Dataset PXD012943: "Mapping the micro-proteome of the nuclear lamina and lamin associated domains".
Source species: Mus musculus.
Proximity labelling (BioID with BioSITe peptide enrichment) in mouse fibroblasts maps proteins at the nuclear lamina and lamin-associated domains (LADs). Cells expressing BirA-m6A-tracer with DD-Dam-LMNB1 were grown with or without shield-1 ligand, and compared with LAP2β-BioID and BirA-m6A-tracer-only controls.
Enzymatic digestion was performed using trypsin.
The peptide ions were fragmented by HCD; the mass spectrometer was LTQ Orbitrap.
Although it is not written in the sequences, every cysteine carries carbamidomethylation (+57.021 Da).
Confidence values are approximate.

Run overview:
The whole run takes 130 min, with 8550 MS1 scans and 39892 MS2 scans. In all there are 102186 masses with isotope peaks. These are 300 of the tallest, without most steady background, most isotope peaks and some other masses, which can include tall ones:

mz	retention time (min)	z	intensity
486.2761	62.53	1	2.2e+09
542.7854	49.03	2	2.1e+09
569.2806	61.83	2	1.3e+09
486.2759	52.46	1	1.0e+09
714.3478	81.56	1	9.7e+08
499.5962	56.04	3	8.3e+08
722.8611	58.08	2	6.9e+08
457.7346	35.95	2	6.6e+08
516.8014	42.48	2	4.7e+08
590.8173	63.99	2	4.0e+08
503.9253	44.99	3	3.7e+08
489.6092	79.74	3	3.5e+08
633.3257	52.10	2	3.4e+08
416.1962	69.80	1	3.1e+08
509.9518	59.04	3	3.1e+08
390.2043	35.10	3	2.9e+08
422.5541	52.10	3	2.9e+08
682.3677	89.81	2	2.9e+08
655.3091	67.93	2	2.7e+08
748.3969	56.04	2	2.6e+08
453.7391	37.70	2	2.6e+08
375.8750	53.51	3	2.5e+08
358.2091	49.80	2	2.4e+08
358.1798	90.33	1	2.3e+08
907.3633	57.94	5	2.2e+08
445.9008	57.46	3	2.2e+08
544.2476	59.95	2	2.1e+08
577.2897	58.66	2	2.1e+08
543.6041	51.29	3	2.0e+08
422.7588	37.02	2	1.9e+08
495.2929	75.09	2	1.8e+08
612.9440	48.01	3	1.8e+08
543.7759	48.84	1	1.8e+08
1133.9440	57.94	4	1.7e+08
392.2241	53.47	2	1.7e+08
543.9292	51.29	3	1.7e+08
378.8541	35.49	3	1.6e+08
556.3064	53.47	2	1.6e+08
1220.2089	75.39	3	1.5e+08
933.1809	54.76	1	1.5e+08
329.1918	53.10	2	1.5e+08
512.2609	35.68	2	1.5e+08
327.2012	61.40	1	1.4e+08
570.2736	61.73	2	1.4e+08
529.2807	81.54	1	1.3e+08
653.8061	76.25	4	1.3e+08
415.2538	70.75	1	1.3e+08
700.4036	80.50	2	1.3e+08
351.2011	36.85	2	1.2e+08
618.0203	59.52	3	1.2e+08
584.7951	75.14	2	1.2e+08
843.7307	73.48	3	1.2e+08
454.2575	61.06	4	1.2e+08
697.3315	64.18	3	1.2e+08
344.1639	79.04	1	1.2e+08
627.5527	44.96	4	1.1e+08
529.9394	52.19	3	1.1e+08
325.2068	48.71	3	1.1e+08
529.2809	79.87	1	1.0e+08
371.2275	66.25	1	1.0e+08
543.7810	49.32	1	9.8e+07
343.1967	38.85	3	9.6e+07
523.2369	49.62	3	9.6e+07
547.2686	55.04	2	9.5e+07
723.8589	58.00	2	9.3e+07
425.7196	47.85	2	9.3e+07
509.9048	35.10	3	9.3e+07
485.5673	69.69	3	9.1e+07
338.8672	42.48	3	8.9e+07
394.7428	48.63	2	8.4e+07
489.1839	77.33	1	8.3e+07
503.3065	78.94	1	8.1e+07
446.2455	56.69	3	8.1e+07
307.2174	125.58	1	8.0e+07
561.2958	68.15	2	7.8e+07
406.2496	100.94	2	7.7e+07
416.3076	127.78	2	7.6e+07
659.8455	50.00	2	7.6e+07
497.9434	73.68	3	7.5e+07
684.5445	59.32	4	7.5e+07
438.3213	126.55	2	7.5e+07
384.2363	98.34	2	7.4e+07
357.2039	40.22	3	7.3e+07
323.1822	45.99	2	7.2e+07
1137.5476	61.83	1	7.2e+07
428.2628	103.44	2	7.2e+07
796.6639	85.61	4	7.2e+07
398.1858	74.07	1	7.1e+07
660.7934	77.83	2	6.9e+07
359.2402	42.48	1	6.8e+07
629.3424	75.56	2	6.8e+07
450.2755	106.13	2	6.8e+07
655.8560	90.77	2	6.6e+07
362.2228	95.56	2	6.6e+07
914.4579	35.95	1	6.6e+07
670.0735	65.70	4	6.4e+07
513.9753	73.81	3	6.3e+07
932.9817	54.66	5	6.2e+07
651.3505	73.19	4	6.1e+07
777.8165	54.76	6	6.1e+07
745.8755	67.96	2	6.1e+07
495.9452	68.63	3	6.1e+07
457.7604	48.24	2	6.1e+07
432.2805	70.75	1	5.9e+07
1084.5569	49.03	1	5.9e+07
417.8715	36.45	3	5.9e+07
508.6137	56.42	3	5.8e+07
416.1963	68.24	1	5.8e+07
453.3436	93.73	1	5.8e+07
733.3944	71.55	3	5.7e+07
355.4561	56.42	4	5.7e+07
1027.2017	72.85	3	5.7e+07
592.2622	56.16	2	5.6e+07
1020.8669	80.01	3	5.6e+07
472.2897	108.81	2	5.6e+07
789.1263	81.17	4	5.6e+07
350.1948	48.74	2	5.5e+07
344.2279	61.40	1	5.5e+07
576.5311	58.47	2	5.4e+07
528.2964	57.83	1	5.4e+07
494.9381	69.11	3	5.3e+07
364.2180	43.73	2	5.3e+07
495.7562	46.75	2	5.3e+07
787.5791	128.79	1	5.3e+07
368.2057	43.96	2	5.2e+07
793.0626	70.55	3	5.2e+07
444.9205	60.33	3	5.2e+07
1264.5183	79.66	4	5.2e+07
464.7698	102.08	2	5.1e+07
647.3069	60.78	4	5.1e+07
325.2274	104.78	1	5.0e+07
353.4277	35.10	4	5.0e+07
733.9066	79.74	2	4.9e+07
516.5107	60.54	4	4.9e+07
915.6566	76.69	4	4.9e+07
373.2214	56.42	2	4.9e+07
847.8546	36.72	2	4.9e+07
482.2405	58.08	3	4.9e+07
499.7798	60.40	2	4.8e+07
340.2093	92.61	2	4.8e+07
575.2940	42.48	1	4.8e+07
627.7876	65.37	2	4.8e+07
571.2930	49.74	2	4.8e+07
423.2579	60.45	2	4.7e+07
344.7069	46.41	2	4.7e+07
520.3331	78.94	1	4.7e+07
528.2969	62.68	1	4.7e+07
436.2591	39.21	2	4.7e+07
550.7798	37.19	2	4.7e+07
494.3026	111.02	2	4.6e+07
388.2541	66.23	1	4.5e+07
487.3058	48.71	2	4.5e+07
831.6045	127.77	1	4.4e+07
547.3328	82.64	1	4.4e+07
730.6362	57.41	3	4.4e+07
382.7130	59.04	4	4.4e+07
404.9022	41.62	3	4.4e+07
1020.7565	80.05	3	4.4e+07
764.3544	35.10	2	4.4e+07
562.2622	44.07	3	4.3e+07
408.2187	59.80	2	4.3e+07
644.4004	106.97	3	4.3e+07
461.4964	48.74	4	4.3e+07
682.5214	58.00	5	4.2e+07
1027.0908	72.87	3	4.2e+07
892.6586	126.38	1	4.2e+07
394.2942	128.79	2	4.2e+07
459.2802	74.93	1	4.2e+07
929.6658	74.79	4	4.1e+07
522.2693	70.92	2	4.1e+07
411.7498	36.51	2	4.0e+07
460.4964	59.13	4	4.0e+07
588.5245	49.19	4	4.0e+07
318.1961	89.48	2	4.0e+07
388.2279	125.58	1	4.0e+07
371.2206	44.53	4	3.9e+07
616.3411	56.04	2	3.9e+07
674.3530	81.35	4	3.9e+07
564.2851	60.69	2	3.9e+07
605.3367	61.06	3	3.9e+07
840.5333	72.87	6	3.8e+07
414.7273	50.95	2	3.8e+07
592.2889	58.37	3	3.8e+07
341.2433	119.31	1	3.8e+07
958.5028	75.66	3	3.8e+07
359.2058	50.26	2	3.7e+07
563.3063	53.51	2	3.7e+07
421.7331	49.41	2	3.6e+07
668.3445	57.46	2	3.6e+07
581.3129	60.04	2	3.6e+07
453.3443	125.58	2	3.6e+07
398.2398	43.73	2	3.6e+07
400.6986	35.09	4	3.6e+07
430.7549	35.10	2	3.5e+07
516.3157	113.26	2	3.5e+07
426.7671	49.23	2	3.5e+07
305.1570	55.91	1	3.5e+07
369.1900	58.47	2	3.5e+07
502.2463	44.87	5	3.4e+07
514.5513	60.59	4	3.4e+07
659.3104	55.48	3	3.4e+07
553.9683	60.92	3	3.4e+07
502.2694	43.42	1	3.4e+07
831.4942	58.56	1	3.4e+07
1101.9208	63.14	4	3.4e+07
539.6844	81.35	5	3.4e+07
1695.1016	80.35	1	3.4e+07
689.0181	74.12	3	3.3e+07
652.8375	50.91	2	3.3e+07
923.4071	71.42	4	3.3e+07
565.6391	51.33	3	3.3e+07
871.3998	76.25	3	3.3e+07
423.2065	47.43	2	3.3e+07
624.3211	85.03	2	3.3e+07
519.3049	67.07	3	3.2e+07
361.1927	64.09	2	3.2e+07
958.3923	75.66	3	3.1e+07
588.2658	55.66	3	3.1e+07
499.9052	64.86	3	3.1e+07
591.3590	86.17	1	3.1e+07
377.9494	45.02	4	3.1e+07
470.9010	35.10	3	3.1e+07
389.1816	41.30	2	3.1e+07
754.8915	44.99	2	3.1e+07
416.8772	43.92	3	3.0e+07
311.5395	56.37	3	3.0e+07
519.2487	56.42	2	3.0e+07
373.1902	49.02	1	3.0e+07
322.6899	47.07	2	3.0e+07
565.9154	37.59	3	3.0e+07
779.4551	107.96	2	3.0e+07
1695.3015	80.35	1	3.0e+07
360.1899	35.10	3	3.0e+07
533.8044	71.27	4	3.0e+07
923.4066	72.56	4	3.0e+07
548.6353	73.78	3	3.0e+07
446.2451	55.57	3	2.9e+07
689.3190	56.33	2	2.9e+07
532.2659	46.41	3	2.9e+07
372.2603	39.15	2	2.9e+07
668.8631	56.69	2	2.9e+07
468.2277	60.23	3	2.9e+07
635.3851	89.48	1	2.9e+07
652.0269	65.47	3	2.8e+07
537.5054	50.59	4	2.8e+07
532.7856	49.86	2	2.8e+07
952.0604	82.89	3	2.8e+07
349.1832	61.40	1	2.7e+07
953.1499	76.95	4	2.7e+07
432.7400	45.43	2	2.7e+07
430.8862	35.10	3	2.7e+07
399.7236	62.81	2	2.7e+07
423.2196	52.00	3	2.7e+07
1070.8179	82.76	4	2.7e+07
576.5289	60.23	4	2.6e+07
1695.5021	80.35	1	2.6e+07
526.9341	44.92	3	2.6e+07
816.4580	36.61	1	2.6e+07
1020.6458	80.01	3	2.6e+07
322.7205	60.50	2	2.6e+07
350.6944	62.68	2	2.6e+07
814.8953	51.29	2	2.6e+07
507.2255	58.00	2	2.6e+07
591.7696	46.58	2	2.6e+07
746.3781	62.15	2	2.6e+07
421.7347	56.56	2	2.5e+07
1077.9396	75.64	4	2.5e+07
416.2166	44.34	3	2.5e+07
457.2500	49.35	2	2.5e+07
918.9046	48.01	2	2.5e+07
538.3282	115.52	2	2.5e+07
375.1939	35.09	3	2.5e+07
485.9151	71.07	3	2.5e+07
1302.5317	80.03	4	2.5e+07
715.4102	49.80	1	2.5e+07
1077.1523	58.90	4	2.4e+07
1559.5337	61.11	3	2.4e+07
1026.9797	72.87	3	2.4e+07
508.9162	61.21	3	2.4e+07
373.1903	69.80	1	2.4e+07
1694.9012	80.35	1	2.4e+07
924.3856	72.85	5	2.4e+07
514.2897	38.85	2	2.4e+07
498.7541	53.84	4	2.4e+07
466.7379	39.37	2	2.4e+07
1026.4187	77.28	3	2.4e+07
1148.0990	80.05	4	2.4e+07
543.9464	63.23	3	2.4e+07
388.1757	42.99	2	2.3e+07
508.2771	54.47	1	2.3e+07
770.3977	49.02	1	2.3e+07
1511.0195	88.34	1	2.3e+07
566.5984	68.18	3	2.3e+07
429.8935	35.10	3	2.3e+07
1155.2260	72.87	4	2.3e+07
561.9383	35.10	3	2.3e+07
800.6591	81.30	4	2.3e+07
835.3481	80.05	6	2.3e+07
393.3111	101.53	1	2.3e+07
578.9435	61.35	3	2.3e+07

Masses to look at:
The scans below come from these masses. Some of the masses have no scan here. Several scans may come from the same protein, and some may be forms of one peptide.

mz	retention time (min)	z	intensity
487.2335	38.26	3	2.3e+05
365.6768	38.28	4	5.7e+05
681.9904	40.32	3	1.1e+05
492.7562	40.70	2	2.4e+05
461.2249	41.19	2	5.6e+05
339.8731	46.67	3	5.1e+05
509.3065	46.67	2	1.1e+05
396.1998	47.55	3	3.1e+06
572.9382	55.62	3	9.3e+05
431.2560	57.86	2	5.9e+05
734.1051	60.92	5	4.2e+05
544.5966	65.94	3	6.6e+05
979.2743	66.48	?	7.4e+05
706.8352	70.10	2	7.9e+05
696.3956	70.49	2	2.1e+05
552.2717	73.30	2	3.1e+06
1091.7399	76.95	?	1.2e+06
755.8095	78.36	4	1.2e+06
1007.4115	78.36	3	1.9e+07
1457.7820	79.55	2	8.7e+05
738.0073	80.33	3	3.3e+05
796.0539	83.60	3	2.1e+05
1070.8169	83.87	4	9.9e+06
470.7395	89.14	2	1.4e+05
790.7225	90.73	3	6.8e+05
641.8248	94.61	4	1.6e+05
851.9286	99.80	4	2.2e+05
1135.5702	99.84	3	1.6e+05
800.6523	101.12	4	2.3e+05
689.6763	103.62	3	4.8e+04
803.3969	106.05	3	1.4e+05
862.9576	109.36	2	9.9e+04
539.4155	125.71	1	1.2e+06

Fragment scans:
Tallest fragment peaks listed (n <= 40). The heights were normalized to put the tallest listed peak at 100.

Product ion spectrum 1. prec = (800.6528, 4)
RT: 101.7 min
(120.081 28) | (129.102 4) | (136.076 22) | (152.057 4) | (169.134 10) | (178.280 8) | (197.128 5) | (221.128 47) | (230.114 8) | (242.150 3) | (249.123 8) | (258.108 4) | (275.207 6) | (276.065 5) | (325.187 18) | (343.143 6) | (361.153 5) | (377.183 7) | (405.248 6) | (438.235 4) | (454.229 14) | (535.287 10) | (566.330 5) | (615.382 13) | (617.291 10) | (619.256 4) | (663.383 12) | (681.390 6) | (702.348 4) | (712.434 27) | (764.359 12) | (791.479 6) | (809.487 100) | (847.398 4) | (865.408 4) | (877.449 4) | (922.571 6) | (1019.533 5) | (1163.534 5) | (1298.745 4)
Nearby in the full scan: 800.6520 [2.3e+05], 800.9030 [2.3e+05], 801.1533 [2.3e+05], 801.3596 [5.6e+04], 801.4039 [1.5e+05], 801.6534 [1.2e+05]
Best hit: TFPVQEYFLEDCIQMTQFIPPPKDKK
Assignment confidence: 0.90
Source protein: ATP-dependent RNA helicase A (Dhx9, O70133)
Ion assignments: F immonium = 120.08; y1-H2O = 129.10; Y immonium = 136.08; internal PV-CO = 169.13; internal PV = 197.13; a2 = 221.13; internal TQ = 230.11; internal IQ = 242.15; b2 = 249.12; internal QE = 258.11; y2 = 275.21; internal DC = 276.07; internal PVQ = 325.19; internal QMT-H2O = 343.14; internal QMT = 361.15; internal TQF = 377.18; y7^2+ = 405.25; internal PPKD = 438.24; internal PVQE = 454.23; internal PPPKD = 535.29; internal PPKDK = 566.33; y5 = 615.38; internal PVQEY = 617.29; internal PPPKDK = 663.38; b6 = 702.35; y6 = 712.43; internal PVQEYF = 764.36; y7-H2O = 791.48; y7 = 809.49; b7-H2O = 847.40; b7 = 865.41; y8 = 922.57; y11 = 1298.75

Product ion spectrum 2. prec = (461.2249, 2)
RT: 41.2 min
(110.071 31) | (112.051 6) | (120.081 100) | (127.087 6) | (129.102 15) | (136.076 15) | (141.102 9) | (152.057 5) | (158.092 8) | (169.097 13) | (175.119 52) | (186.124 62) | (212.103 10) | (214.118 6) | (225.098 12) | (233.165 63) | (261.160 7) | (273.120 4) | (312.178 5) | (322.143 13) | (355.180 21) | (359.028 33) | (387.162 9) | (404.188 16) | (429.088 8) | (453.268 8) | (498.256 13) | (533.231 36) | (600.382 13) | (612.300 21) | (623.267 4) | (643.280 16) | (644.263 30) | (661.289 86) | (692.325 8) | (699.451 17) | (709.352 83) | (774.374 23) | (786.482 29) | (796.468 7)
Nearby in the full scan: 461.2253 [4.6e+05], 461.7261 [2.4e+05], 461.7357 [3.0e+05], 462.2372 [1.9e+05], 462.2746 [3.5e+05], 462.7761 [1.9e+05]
Best hit: FLQENDR
Assignment confidence: 0.99
Source protein: Nucleolar complex protein 2 homolog (Noc2l, Q9WV70)
Ion assignments: F immonium = 120.08; y1-NH3 = 158.09; y1 = 175.12; a2 = 233.17; b2 = 261.16; y2-NH3 = 273.12; y5-H2O^2+ = 322.14; y3-NH3 = 387.16; y3 = 404.19; y4 = 533.23; y5-H2O = 643.28; y5-NH3 = 644.26; y5 = 661.29; y6 = 774.37

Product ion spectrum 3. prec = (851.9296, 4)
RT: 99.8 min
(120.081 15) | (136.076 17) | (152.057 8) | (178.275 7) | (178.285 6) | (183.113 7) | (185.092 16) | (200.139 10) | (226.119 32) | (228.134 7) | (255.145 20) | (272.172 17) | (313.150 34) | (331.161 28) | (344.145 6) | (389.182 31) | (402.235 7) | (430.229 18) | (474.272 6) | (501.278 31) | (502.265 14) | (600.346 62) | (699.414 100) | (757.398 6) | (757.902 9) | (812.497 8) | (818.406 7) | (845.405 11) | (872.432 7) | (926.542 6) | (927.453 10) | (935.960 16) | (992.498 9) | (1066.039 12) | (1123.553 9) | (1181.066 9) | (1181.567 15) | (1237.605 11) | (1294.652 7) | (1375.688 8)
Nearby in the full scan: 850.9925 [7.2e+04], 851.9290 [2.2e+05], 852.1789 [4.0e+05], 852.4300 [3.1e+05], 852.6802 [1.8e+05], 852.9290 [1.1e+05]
Best hit: TTQVPQYILDDFIQNDRAAECNIVVTQPR
Assignment confidence: 0.99
Source protein: ATP-dependent RNA helicase A (Dhx9, O70133)
Ion assignments: F immonium = 120.08; Y immonium = 136.08; b2-H2O = 185.09; internal QV-CO = 200.14; internal PQ = 226.12; internal QV = 228.13; y2-NH3 = 255.15; y2 = 272.17; b3-H2O = 313.15; b3 = 331.16; internal LDD = 344.15; internal PQY = 389.18; a4 = 402.24; b4 = 430.23; y4 = 501.28; internal PQYI = 502.27; y5 = 600.35; y6 = 699.41; y13^2+ = 757.40; y13^2+ 13C = 757.90; y7 = 812.50; b7 = 818.41; y8 = 926.54; y16-NH3^2+ = 927.45; y16^2+ = 935.96; y17^2+ = 992.50; y18^2+ = 1066.04; y19^2+ = 1123.55; y20^2+ = 1181.07; y20^2+ 13C = 1181.57; y21^2+ = 1237.61; y23^2+ = 1375.69

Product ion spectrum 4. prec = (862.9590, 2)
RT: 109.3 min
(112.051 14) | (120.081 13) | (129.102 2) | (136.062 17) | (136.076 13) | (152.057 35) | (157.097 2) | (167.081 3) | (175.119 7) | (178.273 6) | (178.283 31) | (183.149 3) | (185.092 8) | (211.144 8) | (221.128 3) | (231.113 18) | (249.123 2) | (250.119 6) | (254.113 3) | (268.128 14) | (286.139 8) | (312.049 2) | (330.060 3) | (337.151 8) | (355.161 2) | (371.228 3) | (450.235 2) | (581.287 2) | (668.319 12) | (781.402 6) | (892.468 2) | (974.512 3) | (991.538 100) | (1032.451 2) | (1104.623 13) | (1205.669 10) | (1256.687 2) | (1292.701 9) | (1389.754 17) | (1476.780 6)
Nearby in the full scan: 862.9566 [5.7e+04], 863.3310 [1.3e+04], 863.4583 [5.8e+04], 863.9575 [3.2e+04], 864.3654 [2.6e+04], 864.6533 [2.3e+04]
Best hit: FTSPSTLPLISFMQR
Assignment confidence: 0.99
Source protein: Nucleolar complex protein 2 homolog (Noc2l, Q9WV70)
Ion assignments: F immonium = 120.08; internal SP-CO = 157.10; internal SP-H2O = 167.08; y1 = 175.12; internal LP-CO = 183.15; internal SP = 185.09; internal LP = 211.14; a2 = 221.13; b2-H2O = 231.11; b2 = 249.12; internal TSP-H2O = 268.13; internal TSP = 286.14; y4 = 581.29; y5 = 668.32; y6 = 781.40; y8-NH3 = 974.51; y8 = 991.54; y9 = 1104.62; y10 = 1205.67; y11 = 1292.70; y12 = 1389.75; y13 = 1476.78

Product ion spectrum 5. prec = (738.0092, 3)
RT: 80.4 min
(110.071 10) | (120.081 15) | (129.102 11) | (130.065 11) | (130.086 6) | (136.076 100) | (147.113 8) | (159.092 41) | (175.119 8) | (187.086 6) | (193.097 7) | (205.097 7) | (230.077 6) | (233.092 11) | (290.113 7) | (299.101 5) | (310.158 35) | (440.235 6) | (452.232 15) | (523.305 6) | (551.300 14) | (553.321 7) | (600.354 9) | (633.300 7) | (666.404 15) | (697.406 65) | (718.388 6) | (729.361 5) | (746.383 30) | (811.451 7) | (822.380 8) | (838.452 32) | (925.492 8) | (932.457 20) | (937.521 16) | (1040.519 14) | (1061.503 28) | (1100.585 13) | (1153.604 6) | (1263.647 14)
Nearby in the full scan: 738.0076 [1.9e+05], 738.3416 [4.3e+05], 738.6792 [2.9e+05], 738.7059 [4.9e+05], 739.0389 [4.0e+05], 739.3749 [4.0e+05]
Best hit: WCNTCQVYYVGDLIQHR
Assignment confidence: 0.99
Source protein: CDKN1A interacting zinc finger protein 1 (Ciz1, Q8VEH2)
Ion assignments: H immonium = 110.07; Y immonium = 136.08; W immonium = 159.09; y1 = 175.12; y3 = 440.24; y4 = 553.32; y5 = 666.40; y7 = 838.45; y8 = 937.52; y9 = 1100.59; y10 = 1263.65

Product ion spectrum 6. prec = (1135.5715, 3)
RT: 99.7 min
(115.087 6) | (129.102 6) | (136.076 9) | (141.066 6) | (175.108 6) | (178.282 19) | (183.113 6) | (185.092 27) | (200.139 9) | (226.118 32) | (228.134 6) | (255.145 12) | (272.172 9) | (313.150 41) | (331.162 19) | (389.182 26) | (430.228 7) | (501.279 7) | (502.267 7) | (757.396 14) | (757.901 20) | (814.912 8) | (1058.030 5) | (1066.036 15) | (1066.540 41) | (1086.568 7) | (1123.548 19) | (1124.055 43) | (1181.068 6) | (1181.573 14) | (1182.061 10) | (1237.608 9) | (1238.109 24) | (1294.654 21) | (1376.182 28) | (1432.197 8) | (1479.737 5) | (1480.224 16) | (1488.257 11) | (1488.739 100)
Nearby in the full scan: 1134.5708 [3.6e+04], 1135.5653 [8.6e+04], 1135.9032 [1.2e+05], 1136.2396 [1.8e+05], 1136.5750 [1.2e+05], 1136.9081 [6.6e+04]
Same neutral mass as scan 3, at another charge and at about the same time. Recurring here: that scan's b4, y2, y4, y13^2+, y18^2+, y19^2+, y20^2+ and y21^2+.
Best hit: TTQVPQYILDDFIQNDRAAECNIVVTQPR
Assignment confidence: 0.90
Source protein: ATP-dependent RNA helicase A (Dhx9, O70133)
Ion assignments: Y immonium = 136.08; a2 = 175.11; b2-H2O = 185.09; y2-NH3 = 255.15; y2 = 272.17; b3-H2O = 313.15; b3 = 331.16; internal PQY = 389.18; b4 = 430.23; y4 = 501.28; internal PQYI = 502.27; y13^2+ = 757.40; y13^2+ 13C = 757.90; y14^2+ = 814.91; y18^2+ = 1066.04; y9 = 1086.57; y19^2+ = 1123.55; y19^2+ 13C = 1124.06; y20^2+ = 1181.07; y20^2+ 13C = 1181.57; y21^2+ = 1237.61; y21^2+ 13C = 1238.11; y25-NH3^2+ = 1479.74

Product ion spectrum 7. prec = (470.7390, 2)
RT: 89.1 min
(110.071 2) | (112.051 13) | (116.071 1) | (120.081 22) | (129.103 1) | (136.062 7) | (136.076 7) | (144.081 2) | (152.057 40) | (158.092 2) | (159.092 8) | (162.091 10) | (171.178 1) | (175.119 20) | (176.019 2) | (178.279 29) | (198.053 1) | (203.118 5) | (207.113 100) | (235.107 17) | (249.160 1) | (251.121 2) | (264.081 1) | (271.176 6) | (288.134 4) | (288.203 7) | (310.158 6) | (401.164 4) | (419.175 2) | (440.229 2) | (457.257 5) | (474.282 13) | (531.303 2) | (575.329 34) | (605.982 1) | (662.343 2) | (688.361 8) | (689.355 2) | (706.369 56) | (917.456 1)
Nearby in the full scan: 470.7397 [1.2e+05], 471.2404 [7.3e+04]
Best hit: SFMTWLR
Assignment confidence: 0.99
Source protein: Mediator of RNA polymerase II transcription subunit 27 (Med27, Q9DB40)
Ion assignments: F immonium = 120.08; y1-NH3 = 158.09; W immonium = 159.09; y1 = 175.12; a2 = 207.11; b2 = 235.11; y2-NH3 = 271.18; internal TW = 288.13; y2 = 288.20; internal MTW-H2O = 401.16; internal MTW = 419.18; y3-NH3 = 457.26; y3 = 474.28; y4 = 575.33; y5-H2O = 688.36; y5 = 706.37

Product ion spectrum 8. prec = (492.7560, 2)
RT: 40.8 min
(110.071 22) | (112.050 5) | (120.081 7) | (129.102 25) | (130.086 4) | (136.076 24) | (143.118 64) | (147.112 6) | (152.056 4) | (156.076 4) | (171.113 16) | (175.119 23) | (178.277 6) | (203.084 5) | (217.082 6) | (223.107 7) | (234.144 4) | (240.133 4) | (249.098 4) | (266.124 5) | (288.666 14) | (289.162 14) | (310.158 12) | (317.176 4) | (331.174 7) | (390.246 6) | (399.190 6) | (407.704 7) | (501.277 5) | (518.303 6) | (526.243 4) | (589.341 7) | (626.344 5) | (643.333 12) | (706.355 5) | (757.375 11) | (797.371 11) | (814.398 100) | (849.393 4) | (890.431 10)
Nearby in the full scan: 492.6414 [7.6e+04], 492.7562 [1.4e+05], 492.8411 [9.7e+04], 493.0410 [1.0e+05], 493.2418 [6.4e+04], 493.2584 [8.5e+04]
Best hit: AVGNK[+226.0776]NR
Assignment confidence: 0.90
Source protein: ATP-dependent RNA helicase A (Dhx9, O70133)
Ion assignments: a2 = 143.12; b2 = 171.11; y1 = 175.12; y2 = 289.16; y5-NH3^2+ = 399.19; y5^2+ = 407.70; internal GNK[+226.0776] = 526.24; y3 = 643.33; y4 = 757.38; y5-NH3 = 797.37; y5 = 814.40

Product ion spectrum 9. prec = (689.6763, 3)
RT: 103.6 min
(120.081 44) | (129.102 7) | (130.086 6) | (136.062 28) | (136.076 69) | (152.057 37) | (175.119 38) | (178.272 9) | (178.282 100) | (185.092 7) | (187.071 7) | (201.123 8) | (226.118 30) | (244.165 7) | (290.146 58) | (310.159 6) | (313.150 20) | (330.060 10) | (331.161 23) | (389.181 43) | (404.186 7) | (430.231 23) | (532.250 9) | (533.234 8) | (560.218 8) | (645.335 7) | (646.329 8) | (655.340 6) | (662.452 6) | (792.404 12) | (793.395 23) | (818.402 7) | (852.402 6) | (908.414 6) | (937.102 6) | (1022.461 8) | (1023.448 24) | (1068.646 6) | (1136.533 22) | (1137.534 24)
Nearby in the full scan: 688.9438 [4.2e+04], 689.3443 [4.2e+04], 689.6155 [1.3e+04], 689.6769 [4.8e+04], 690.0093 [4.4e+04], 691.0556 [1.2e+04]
Relative to scan 3, the neutral mass is about 1337.68 Da lighter. Shared peaks include scan 3's b3, b4 and b7.
Best hit: TTQVPQYILDDFIQN[+0.9840]DR
Assignment confidence: 0.75
Competing matches: TTQVPQYILDDFIQ[+0.9840]NDR [0.15]
Source protein: ATP-dependent RNA helicase A (Dhx9, O70133)
Ion assignments (top candidate): F immonium = 120.08; Y immonium = 136.08; y1 = 175.12; b2-H2O = 185.09; internal PQ = 226.12; y2 = 290.15; b3-H2O = 313.15; b3 = 331.16; internal PQY = 389.18; b4 = 430.23; y4 = 533.23; b6 = 655.34; y6 = 793.40; b7 = 818.40; y7 = 908.41; y8 = 1023.45; y9 = 1136.53; y9 13C = 1137.53

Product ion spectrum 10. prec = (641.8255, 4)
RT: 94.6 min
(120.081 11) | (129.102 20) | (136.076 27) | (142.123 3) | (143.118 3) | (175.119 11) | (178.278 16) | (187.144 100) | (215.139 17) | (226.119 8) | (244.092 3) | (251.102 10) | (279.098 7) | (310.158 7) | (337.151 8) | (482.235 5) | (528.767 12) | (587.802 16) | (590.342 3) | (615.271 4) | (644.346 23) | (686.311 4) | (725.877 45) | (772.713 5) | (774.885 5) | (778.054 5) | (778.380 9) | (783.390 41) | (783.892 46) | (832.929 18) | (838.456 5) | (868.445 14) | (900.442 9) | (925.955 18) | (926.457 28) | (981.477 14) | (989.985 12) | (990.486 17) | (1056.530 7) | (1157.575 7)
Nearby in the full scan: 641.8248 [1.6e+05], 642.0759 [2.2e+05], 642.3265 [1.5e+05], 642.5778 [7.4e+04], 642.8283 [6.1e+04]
Best hit: TIENKQDAVDYLTW[+31.9898]TFLYRR
Assignment confidence: 0.90
Source protein: U5 small nuclear ribonucleoprotein 200 kDa helicase (Snrnp200, Q6P4T2)
Ion assignments: F immonium = 120.08; Y immonium = 136.08; y1 = 175.12; a2 = 187.14; b2 = 215.14; internal EN = 244.09; internal DY-CO = 251.10; internal DY = 279.10; y7-NH3^2+ = 528.77; y8^2+ = 587.80; y4-NH3 = 590.34; y9^2+ = 644.35; y10^2+ = 725.88; y11^2+ = 783.39; y11^2+ 13C = 783.89; y12^2+ = 832.93; y6-NH3 = 838.46; y13^2+ = 868.45; b8 = 900.44; y14^2+ = 925.96; y14^2+ 13C = 926.46; y15-NH3^2+ = 981.48; y15^2+ = 989.99; y15^2+ 13C = 990.49; y7-NH3 = 1056.53; y8-NH3 = 1157.58

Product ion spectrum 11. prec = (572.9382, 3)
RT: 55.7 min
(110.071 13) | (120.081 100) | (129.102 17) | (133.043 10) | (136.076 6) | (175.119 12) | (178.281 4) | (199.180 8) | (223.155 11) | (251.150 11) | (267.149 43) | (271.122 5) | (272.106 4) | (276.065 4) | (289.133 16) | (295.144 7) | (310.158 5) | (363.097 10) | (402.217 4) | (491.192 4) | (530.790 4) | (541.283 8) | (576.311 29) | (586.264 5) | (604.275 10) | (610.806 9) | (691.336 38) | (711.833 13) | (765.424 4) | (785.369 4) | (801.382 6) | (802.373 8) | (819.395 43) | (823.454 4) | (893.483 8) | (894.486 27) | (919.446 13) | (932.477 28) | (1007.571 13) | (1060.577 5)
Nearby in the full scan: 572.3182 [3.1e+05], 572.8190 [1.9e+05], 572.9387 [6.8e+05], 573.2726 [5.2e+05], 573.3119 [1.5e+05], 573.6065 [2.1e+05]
Best hit: FFSDCKIQN[+0.9840]GTSGVR
Assignment confidence: 0.99
Source protein: Heterogeneous nuclear ribonucleoprotein H2 (Hnrnph2, P70333)
Ion assignments: F immonium = 120.08; C(cam) immonium = 133.04; y1 = 175.12; a2 = 267.15; internal DC = 276.07; internal CK = 289.13; b2 = 295.14; internal SDC = 363.10; internal CKI = 402.22; internal SDCK = 491.19; y10^2+ = 530.79; y6 = 576.31; y11^2+ = 610.81; y7 = 691.34; y13^2+ = 711.83; y14^2+ = 785.37; y8-H2O = 801.38; y8-NH3 = 802.37; y8 = 819.40; y9 = 932.48; y10 = 1060.58

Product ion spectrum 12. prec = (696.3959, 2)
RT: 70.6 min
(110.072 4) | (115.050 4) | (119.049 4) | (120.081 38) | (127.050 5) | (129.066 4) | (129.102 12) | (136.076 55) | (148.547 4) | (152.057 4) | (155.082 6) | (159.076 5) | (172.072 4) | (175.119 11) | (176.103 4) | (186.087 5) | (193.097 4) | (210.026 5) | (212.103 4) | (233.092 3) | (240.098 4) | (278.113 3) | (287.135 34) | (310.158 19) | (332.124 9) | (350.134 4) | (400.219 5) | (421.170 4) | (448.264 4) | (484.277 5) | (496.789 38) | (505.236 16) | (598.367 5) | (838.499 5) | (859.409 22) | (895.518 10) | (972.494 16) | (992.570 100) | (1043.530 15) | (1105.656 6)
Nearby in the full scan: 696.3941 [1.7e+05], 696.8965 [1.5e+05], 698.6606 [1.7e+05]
Best hit: TGQLPGPK[+226.0776]VLR
Assignment confidence: 0.80
Source protein: Snf2-related CREBBP activator protein (Srcap, A0A087WQ44), if the peptide is right
Ion assignments: internal PG = 155.08; b2 = 159.08; y1 = 175.12; internal GQ = 186.09; b3 = 287.14; b4 = 400.22; y6^2+ = 448.26; y7^2+ = 496.79; y5 = 838.50; y6 = 895.52; y7 = 992.57; y8 = 1105.66

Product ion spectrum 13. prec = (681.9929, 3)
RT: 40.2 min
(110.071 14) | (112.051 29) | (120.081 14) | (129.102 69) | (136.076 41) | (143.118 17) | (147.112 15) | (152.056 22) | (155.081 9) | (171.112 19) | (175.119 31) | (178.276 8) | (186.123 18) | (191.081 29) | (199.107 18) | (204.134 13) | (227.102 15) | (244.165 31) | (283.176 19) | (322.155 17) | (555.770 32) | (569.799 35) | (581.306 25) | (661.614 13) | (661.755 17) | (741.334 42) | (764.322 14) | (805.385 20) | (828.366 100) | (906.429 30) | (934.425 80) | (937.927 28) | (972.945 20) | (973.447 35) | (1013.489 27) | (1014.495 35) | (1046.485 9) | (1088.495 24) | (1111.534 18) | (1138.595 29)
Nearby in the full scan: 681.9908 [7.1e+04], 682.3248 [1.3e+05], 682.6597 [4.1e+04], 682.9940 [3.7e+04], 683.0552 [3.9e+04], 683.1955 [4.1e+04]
Best hit: VAYERGEEPGKSCGYSVR
Assignment confidence: 0.99
Source protein: ATP-dependent RNA helicase A (Dhx9, O70133)
Ion assignments: Y immonium = 136.08; a2 = 143.12; internal PG = 155.08; b2 = 171.11; y1 = 175.12; internal GK = 186.12; internal EP-CO = 199.11; internal EP = 227.10; internal PGK = 283.18; y10^2+ = 555.77; y5 = 581.31; y6 = 741.33; b7 = 805.39; y7 = 828.37; a8 = 906.43; b8 = 934.43; y17^2+ = 972.95; y17^2+ 13C = 973.45; y9 = 1013.49; b10 = 1088.50

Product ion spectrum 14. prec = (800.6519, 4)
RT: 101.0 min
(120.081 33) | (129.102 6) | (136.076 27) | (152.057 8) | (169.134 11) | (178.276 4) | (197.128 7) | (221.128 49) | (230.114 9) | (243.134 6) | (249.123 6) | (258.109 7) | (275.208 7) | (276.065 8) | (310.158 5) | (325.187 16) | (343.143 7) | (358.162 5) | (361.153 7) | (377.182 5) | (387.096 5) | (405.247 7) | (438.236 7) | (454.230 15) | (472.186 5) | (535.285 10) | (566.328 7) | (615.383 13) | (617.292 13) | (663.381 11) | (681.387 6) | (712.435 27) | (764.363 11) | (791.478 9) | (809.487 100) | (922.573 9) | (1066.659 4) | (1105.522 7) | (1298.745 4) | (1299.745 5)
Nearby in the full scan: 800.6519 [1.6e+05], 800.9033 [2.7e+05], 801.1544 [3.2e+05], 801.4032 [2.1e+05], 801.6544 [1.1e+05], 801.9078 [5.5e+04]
The same precursor as scan 1. The peaks in common include scan 1's b2, y2, y5, y6, y7, y7^2+, y8 and y11.
Best hit: TFPVQEYFLEDCIQMTQFIPPPKDKK
Assignment confidence: 0.90
Source protein: ATP-dependent RNA helicase A (Dhx9, O70133)
Ion assignments: F immonium = 120.08; y1-H2O = 129.10; Y immonium = 136.08; internal PV-CO = 169.13; internal PV = 197.13; a2 = 221.13; internal TQ = 230.11; internal LE = 243.13; b2 = 249.12; internal QE = 258.11; y2 = 275.21; internal DC = 276.07; internal PVQ = 325.19; internal QMT-H2O = 343.14; internal LED = 358.16; internal QMT = 361.15; internal TQF = 377.18; y7^2+ = 405.25; internal PPKD = 438.24; internal PVQE = 454.23; internal PPPKD = 535.29; internal PPKDK = 566.33; y5 = 615.38; internal PVQEY = 617.29; internal PPPKDK = 663.38; y6 = 712.44; internal PVQEYF = 764.36; y7-H2O = 791.48; y7 = 809.49; y8 = 922.57; y11 = 1298.75; y11 13C = 1299.75

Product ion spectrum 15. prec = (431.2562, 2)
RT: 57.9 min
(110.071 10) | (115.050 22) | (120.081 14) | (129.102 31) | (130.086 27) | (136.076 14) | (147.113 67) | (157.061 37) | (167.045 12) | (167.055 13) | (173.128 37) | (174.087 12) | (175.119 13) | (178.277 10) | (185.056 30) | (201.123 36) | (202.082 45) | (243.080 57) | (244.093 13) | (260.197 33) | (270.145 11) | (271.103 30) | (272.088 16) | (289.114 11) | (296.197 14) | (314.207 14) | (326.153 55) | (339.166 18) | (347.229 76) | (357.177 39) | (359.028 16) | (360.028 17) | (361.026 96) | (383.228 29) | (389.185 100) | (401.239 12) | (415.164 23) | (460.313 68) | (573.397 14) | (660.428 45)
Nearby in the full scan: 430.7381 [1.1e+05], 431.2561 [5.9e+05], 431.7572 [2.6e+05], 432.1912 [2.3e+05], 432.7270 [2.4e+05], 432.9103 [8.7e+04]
Best hit: SNSLISIK
Assignment confidence: 0.99
Source protein: U5 small nuclear ribonucleoprotein 200 kDa helicase (Snrnp200, Q6P4T2)
Ion assignments: y1-H2O = 129.10; y1-NH3 = 130.09; y1 = 147.11; a2 = 174.09; b2-NH3 = 185.06; b2 = 202.08; y2 = 260.20; b3-H2O = 271.10; b3-NH3 = 272.09; b3 = 289.11; internal SLI-H2O = 296.20; internal SLI = 314.21; y3 = 347.23; internal SLIS = 401.24; y4 = 460.31; y5 = 573.40; y6 = 660.43

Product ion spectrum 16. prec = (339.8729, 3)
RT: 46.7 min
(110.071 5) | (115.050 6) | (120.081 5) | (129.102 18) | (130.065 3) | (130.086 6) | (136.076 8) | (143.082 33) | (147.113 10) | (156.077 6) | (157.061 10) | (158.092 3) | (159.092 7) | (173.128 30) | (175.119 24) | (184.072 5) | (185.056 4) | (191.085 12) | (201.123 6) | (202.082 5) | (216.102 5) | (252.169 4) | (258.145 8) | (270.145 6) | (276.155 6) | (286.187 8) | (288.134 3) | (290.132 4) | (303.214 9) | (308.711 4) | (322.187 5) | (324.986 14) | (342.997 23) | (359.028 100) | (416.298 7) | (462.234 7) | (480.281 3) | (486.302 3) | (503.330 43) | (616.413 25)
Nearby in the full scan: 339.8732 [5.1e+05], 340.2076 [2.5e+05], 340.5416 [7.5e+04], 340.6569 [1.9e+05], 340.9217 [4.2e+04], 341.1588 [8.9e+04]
Relative to scan 15, this peptide measures about 156.10 Da heavier. Recurring here: that scan's b2. Moved by the same mass: scan 15's y1 to 303.21 (y2 here), y2 to 416.30 (y3 here), y3 to 503.33 (y4 here), y4 to 616.41 (y5 here).
Best hit: SNSLISIKR
Assignment confidence: 0.99
Source protein: U5 small nuclear ribonucleoprotein 200 kDa helicase (Snrnp200, Q6P4T2)
Ion assignments: y1-NH3 = 158.09; y1 = 175.12; b2-H2O = 184.07; b2-NH3 = 185.06; b2 = 202.08; y4^2+ = 252.17; y2-NH3 = 286.19; y2 = 303.21; y5^2+ = 308.71; y3 = 416.30; y4-NH3 = 486.30; y4 = 503.33; y5 = 616.41

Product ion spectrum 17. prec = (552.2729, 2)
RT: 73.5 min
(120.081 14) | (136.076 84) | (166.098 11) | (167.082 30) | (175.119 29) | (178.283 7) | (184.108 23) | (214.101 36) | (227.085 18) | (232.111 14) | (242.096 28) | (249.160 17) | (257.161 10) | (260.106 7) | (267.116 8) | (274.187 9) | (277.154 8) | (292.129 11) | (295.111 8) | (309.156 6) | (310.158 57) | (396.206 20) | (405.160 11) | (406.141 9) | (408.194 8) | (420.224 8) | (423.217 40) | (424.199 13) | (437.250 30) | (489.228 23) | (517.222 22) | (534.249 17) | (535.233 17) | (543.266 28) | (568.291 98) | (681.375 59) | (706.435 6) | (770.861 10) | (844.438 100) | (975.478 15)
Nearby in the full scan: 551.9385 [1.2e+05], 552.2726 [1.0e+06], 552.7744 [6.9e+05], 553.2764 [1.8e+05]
Best hit: QMYIMYVR
Assignment confidence: 0.99
Source protein: Nucleolar complex protein 2 homolog (Noc2l, Q9WV70)
Ion assignments: Y immonium = 136.08; y1 = 175.12; a2 = 232.11; b2-H2O = 242.10; internal YI-CO = 249.16; y2-NH3 = 257.16; b2 = 260.11; internal MY-CO = 267.12; y2 = 274.19; internal YI = 277.15; internal MY = 295.11; b3-H2O = 405.16; b3-NH3 = 406.14; internal MYI = 408.19; y3-NH3 = 420.22; y3 = 437.25; precursor-H2O^2+ = 543.27; y4 = 568.29; y5 = 681.38; y6 = 844.44; y7 = 975.48

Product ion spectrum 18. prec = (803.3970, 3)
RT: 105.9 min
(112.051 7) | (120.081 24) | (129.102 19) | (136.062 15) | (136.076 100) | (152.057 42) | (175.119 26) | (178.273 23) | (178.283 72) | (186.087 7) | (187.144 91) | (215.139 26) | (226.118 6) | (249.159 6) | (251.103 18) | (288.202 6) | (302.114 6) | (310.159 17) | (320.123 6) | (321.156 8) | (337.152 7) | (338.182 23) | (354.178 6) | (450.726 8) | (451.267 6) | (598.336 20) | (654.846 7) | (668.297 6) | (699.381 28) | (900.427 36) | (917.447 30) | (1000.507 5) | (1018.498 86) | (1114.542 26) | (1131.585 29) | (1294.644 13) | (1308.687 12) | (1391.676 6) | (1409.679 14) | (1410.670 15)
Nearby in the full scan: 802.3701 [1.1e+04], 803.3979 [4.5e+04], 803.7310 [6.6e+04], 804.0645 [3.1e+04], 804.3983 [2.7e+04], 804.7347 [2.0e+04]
Best hit: TIENKQDAVDYLTW[+31.9898]TFLYR
Assignment confidence: 0.90
Source protein: U5 small nuclear ribonucleoprotein 200 kDa helicase (Snrnp200, Q6P4T2)
Ion assignments: F immonium = 120.08; Y immonium = 136.08; y1 = 175.12; a2 = 187.14; b2 = 215.14; internal TW[+31.9898]-H2O = 302.11; internal TW[+31.9898] = 320.12; y2-NH3 = 321.16; y2 = 338.18; b8^2+ = 450.73; y3 = 451.27; y4 = 598.34; y5 = 699.38; y6 = 917.45; y7 = 1018.50; b10 = 1114.54; y8 = 1131.59; y9 = 1294.64; y10-H2O = 1391.68; y10 = 1409.68; y10 13C = 1410.67

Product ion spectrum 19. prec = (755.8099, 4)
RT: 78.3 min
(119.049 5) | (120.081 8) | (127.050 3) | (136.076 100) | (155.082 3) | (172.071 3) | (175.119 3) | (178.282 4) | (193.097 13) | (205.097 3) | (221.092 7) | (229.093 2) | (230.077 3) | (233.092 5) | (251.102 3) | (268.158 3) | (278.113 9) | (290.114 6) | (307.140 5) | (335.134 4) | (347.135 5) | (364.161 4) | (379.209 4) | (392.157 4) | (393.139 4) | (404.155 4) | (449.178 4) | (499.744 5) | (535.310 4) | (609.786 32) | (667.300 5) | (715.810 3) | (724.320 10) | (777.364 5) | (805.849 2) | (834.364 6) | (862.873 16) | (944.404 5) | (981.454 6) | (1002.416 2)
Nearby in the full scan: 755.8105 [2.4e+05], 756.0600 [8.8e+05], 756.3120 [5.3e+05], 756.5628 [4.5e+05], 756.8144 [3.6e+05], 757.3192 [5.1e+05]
Best hit: GAYGGGYGGYDDYGGYNDGYGFGSDRFGR
Assignment confidence: 0.90
Source protein: Heterogeneous nuclear ribonucleoprotein H2 (Hnrnph2, P70333)
Ion assignments: F immonium = 120.08; Y immonium = 136.08; internal GGG = 172.07; y1 = 175.12; internal YG-CO = 193.10; internal GF = 205.10; internal YG = 221.09; internal ND = 230.08; y4^2+ = 268.16; internal YN = 278.11; internal GYN = 335.13; y3 = 379.21; internal GGYN = 392.16; internal YND = 393.14; y9^2+ = 499.74; y4 = 535.31; y11^2+ = 609.79; y12^2+ = 667.30; y13-NH3^2+ = 715.81; y13^2+ = 724.32; y7-NH3 = 777.36; y14^2+ = 805.85; y15^2+ = 834.36; y16^2+ = 862.87; y17^2+ = 944.40; y9-NH3 = 981.45

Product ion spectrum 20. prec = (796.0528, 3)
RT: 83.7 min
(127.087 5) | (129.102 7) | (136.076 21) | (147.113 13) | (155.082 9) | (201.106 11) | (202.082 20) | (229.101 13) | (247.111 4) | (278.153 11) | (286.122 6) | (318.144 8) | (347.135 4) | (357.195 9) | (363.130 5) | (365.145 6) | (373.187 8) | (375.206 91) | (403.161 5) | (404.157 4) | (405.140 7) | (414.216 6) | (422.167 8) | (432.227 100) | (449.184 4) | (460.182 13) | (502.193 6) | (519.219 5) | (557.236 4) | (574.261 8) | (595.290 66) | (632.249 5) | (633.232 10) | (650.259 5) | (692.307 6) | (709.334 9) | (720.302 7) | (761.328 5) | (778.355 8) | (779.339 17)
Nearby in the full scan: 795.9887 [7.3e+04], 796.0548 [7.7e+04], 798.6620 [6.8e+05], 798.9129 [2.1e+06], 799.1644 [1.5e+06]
Best hit: MM[+15.9949]ILYCTLLASAQSEPEKER
Assignment confidence: 0.25
Competing matches: M[+15.9949]MILYCTLLASAQSEPEKER [0.25]; GGGGGAGGCGALTAGCFPGLGVSRHR [0.10]
Source protein: U5 small nuclear ribonucleoprotein 200 kDa helicase (Snrnp200, Q6P4T2), if the peptide is right
Ion assignments (top candidate): Y immonium = 136.08

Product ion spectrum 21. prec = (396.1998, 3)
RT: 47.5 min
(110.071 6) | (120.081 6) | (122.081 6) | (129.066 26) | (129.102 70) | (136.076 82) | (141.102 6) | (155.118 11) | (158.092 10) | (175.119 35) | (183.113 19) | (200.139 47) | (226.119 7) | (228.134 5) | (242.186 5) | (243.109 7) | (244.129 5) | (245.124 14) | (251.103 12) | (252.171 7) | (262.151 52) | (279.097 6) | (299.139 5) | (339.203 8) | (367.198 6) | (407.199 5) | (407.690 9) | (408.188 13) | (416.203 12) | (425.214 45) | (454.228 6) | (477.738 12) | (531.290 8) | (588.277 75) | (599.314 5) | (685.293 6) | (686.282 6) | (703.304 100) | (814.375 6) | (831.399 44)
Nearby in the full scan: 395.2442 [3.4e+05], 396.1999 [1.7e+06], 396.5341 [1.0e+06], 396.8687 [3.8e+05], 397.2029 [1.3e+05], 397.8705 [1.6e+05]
Best hit: GANLKDYYSR
Assignment confidence: 0.99
Source protein: ATP-dependent RNA helicase A (Dhx9, O70133)
Ion assignments: b2 = 129.07; Y immonium = 136.08; y1-NH3 = 158.09; y1 = 175.12; internal NL-CO = 200.14; internal NL = 228.13; internal LK = 242.19; b3 = 243.11; internal KD = 244.13; y2-NH3 = 245.12; internal YS = 251.10; y2 = 262.15; internal DY = 279.10; y6-NH3^2+ = 407.69; y3-NH3 = 408.19; y6^2+ = 416.20; y3 = 425.21; y4 = 588.28; b6 = 599.31; y5-H2O = 685.29; y5-NH3 = 686.28; y5 = 703.30; y6-NH3 = 814.38; y6 = 831.40

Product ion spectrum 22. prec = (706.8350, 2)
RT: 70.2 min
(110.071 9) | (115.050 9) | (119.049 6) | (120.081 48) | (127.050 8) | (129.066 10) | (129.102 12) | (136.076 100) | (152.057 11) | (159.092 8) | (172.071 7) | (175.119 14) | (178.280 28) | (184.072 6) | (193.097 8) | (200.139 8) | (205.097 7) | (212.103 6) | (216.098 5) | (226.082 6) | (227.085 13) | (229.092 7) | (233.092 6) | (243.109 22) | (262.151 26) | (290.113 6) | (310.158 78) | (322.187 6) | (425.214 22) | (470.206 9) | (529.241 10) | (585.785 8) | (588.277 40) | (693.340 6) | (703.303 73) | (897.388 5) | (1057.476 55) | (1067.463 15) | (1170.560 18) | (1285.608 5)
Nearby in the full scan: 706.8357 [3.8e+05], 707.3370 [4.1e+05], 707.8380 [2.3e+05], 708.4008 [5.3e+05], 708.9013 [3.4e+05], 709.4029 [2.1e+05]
Relative to scan 21, the neutral mass is about 226.08 Da heavier. Recurring here: scan 21's b2, b3, y1, y2, y3, y4 and y5. Shifted by that mass, divided by the ion's charge: scan 21's y6 to 1057.48, y6^2+ to 529.24.
Best hit: GANLK[+226.0776]DYYSR
Assignment confidence: 0.90
Source protein: ATP-dependent RNA helicase A (Dhx9, O70133)
Ion assignments: b2 = 129.07; Y immonium = 136.08; y1 = 175.12; b3-NH3 = 226.08; b3 = 243.11; y2 = 262.15; y3 = 425.21; internal K[+226.0776]D = 470.21; y6^2+ = 529.24; y7^2+ = 585.79; y4 = 588.28; b5-NH3 = 693.34; y5 = 703.30; y6 = 1057.48; y7 = 1170.56

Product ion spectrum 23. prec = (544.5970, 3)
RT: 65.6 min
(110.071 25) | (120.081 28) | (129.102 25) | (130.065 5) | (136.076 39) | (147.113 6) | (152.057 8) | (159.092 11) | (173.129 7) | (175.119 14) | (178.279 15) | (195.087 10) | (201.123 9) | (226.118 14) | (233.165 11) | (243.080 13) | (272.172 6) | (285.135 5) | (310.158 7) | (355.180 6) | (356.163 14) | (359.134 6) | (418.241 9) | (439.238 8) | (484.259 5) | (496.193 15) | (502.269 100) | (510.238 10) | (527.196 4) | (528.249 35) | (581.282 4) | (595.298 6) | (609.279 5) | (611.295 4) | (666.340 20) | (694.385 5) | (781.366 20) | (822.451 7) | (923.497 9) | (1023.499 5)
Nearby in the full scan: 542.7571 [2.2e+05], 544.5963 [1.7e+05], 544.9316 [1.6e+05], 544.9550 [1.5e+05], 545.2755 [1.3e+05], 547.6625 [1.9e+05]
Best hit: HGWDINKDACLFR
Assignment confidence: 0.99
Source protein: Interferon regulatory factor 1 (Irf1, P15314)
Ion assignments: H immonium = 110.07; F immonium = 120.08; W immonium = 159.09; y1 = 175.12; b2 = 195.09; internal GWD = 359.13; y3-NH3 = 418.24; b4 = 496.19; b9-H2O^2+ = 510.24; a5 = 581.28; y4 = 595.30; b5 = 609.28; y5 = 666.34; y6 = 781.37; y8 = 1023.50

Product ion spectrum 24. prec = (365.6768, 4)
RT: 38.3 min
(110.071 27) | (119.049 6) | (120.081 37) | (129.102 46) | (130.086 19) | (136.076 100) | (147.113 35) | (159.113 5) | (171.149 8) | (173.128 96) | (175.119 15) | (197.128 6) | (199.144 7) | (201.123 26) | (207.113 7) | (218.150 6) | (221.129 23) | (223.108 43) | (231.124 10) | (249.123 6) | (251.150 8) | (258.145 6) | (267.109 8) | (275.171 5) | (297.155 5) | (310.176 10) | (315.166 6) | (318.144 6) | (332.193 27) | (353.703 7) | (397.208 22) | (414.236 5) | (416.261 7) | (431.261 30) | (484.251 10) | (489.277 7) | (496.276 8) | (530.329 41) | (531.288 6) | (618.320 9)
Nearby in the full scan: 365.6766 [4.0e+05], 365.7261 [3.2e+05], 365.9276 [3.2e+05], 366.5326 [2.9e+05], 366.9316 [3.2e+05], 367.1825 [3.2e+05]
Best hit: TFSYYADKHEAK
Assignment confidence: 0.90
Source protein: Pleckstrin homology-like domain family B member 2 (Phldb2, Q8K1N2)
Ion assignments: H immonium = 110.07; F immonium = 120.08; y1-H2O = 129.10; y1-NH3 = 130.09; Y immonium = 136.08; y1 = 147.11; y2-NH3 = 201.12; y2 = 218.15; a2 = 221.13; b2 = 249.12; internal ADK = 315.17; b3-H2O = 318.14; y4 = 484.25

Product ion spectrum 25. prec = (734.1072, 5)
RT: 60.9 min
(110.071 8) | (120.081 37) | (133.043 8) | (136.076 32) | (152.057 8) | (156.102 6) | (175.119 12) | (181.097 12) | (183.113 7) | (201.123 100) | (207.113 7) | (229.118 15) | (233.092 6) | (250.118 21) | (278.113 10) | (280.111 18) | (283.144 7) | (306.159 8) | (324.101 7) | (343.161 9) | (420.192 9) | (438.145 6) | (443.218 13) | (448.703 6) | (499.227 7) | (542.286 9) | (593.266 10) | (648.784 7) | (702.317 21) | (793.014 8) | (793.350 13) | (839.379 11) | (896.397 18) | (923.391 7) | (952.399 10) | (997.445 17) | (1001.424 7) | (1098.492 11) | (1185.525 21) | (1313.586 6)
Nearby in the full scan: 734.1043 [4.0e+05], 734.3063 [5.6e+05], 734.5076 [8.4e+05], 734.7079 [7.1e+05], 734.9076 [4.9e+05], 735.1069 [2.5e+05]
Best hit: DLNYCFSGMSDHRYGDGGSSFQSTTGHCVHMR
Assignment confidence: 0.90
Source protein: Heterogeneous nuclear ribonucleoprotein H2 (Hnrnph2, P70333)
Ion assignments: H immonium = 110.07; F immonium = 120.08; C(cam) immonium = 133.04; Y immonium = 136.08; y1 = 175.12; a2 = 201.12; b2 = 229.12; internal NY-CO = 250.12; internal NY = 278.11; y2 = 306.16; internal YC = 324.10; b3 = 343.16; y6^2+ = 420.19; internal NYC = 438.15; y3 = 443.22; y7^2+ = 448.70; y8^2+ = 499.23; y4 = 542.29; y10^2+ = 593.27; y11-NH3^2+ = 648.78; y5 = 702.32; y21^3+ = 793.01; y21^3+ 13C = 793.35; y6 = 839.38; y7 = 896.40; y17-H2O^2+ = 923.39; y18-NH3^2+ = 952.40; y8 = 997.45; y9 = 1098.49; y10 = 1185.53; y11 = 1313.59

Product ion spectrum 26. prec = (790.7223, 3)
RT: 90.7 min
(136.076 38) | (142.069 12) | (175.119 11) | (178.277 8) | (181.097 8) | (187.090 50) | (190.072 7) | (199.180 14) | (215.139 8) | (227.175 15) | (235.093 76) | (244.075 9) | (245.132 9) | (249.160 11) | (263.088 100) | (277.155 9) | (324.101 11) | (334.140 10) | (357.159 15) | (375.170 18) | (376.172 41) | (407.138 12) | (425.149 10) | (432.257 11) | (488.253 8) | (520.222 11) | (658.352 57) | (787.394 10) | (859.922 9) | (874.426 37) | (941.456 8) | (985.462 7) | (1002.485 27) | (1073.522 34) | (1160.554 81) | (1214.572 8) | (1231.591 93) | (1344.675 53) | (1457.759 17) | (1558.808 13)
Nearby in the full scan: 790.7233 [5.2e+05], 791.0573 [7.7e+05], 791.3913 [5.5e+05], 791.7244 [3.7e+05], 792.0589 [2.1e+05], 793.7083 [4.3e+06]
Best hit: MMILYCTLLASAQSEPEKER
Assignment confidence: 0.99
Source protein: U5 small nuclear ribonucleoprotein 200 kDa helicase (Snrnp200, Q6P4T2)
Ion assignments: Y immonium = 136.08; y1 = 175.12; internal IL-CO = 199.18; internal TL = 215.14; internal IL = 227.18; a2 = 235.09; internal MI = 245.13; internal LY-CO = 249.16; b2 = 263.09; internal LY = 277.16; internal YC = 324.10; internal CTL-H2O = 357.16; internal CTL = 375.17; b3 = 376.17; internal YCT-H2O = 407.14; internal YCT = 425.15; y3 = 432.26; internal CTLL = 488.25; y5 = 658.35; y6 = 787.39; y15^2+ = 859.92; y7 = 874.43; y16^2+ = 941.46; y8-NH3 = 985.46; y8 = 1002.49; y9 = 1073.52; y10 = 1160.55; y11-NH3 = 1214.57; y11 = 1231.59; y12 = 1344.68; y13 = 1457.76; y14 = 1558.81

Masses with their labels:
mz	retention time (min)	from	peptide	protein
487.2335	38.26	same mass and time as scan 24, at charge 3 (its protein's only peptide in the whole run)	TFSYYADKHEAK	Phldb2 (rests on one peptide)
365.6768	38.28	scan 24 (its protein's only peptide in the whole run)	TFSYYADKHEAK	Phldb2 (rests on one peptide)
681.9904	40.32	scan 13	VAYERGEEPGKSCGYSVR	Dhx9
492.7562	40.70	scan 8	AVGNK[+226.0776]NR	Dhx9
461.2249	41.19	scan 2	FLQENDR	Noc2l
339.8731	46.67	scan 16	SNSLISIKR	Snrnp200
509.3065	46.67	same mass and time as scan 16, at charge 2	SNSLISIKR	Snrnp200
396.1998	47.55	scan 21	GANLKDYYSR	Dhx9
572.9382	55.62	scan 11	FFSDCKIQN[+0.9840]GTSGVR	Hnrnph2
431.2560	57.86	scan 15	SNSLISIK	Snrnp200
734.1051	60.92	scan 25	DLNYCFSGMSDHRYGDGGSSFQSTTGHCVHMR	Hnrnph2
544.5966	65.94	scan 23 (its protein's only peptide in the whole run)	HGWDINKDACLFR	Irf1 (rests on one peptide)
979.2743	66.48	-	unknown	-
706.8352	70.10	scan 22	GANLK[+226.0776]DYYSR	Dhx9
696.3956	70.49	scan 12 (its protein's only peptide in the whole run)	TGQLPGPK[+226.0776]VLR (uncertain)	Srcap, if the peptide is right (rests on one peptide)
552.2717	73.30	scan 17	QMYIMYVR	Noc2l
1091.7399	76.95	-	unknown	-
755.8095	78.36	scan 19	GAYGGGYGGYDDYGGYNDGYGFGSDRFGR	Hnrnph2
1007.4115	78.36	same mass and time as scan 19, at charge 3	GAYGGGYGGYDDYGGYNDGYGFGSDRFGR	Hnrnph2
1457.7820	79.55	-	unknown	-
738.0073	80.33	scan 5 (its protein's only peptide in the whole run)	WCNTCQVYYVGDLIQHR	Ciz1 (rests on one peptide)
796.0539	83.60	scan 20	MM[+15.9949]ILYCTLLASAQSEPEKER (only a guess)	Snrnp200, if the peptide is right
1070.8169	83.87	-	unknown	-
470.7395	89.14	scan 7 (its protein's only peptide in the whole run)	SFMTWLR	Med27 (rests on one peptide)
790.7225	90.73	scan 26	MMILYCTLLASAQSEPEKER	Snrnp200
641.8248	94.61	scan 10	TIENKQDAVDYLTW[+31.9898]TFLYRR	Snrnp200
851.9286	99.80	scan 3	TTQVPQYILDDFIQNDRAAECNIVVTQPR	Dhx9
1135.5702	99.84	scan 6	TTQVPQYILDDFIQNDRAAECNIVVTQPR	Dhx9
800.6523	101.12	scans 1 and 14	TFPVQEYFLEDCIQMTQFIPPPKDKK	Dhx9
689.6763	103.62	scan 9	TTQVPQYILDDFIQN[+0.9840]DR (site uncertain)	Dhx9
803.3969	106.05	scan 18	TIENKQDAVDYLTW[+31.9898]TFLYR	Snrnp200
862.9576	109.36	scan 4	FTSPSTLPLISFMQR	Noc2l
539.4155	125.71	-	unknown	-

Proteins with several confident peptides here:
- Scans 1, 3, 6, 8, 9, 13, 14, 21 and 22: 6 peptides of ATP-dependent RNA helicase A (Dhx9, O70133). These scans cover residues 25-31, 144-153, 420-448, 459-476 and 569-594 of its 1380 residues.
- Scans 2, 4 and 17: 3 peptides of Nucleolar complex protein 2 homolog (Noc2l, Q9WV70). These scans cover residues 88-94, 336-343 and 347-361 of its 747 residues.
- Scans 10, 15, 16, 18 and 26: 5 peptides of U5 small nuclear ribonucleoprotein 200 kDa helicase (Snrnp200, Q6P4T2). These scans cover residues 326-345, 1744-1763 and 2073-2081 of its 2136 residues. Scan 20 may belong here too.
- Scans 11, 19 and 25: 3 peptides of Heterogeneous nuclear ribonucleoprotein H2 (Hnrnph2, P70333). These scans cover residues 30-44 and 234-294 of its 449 residues.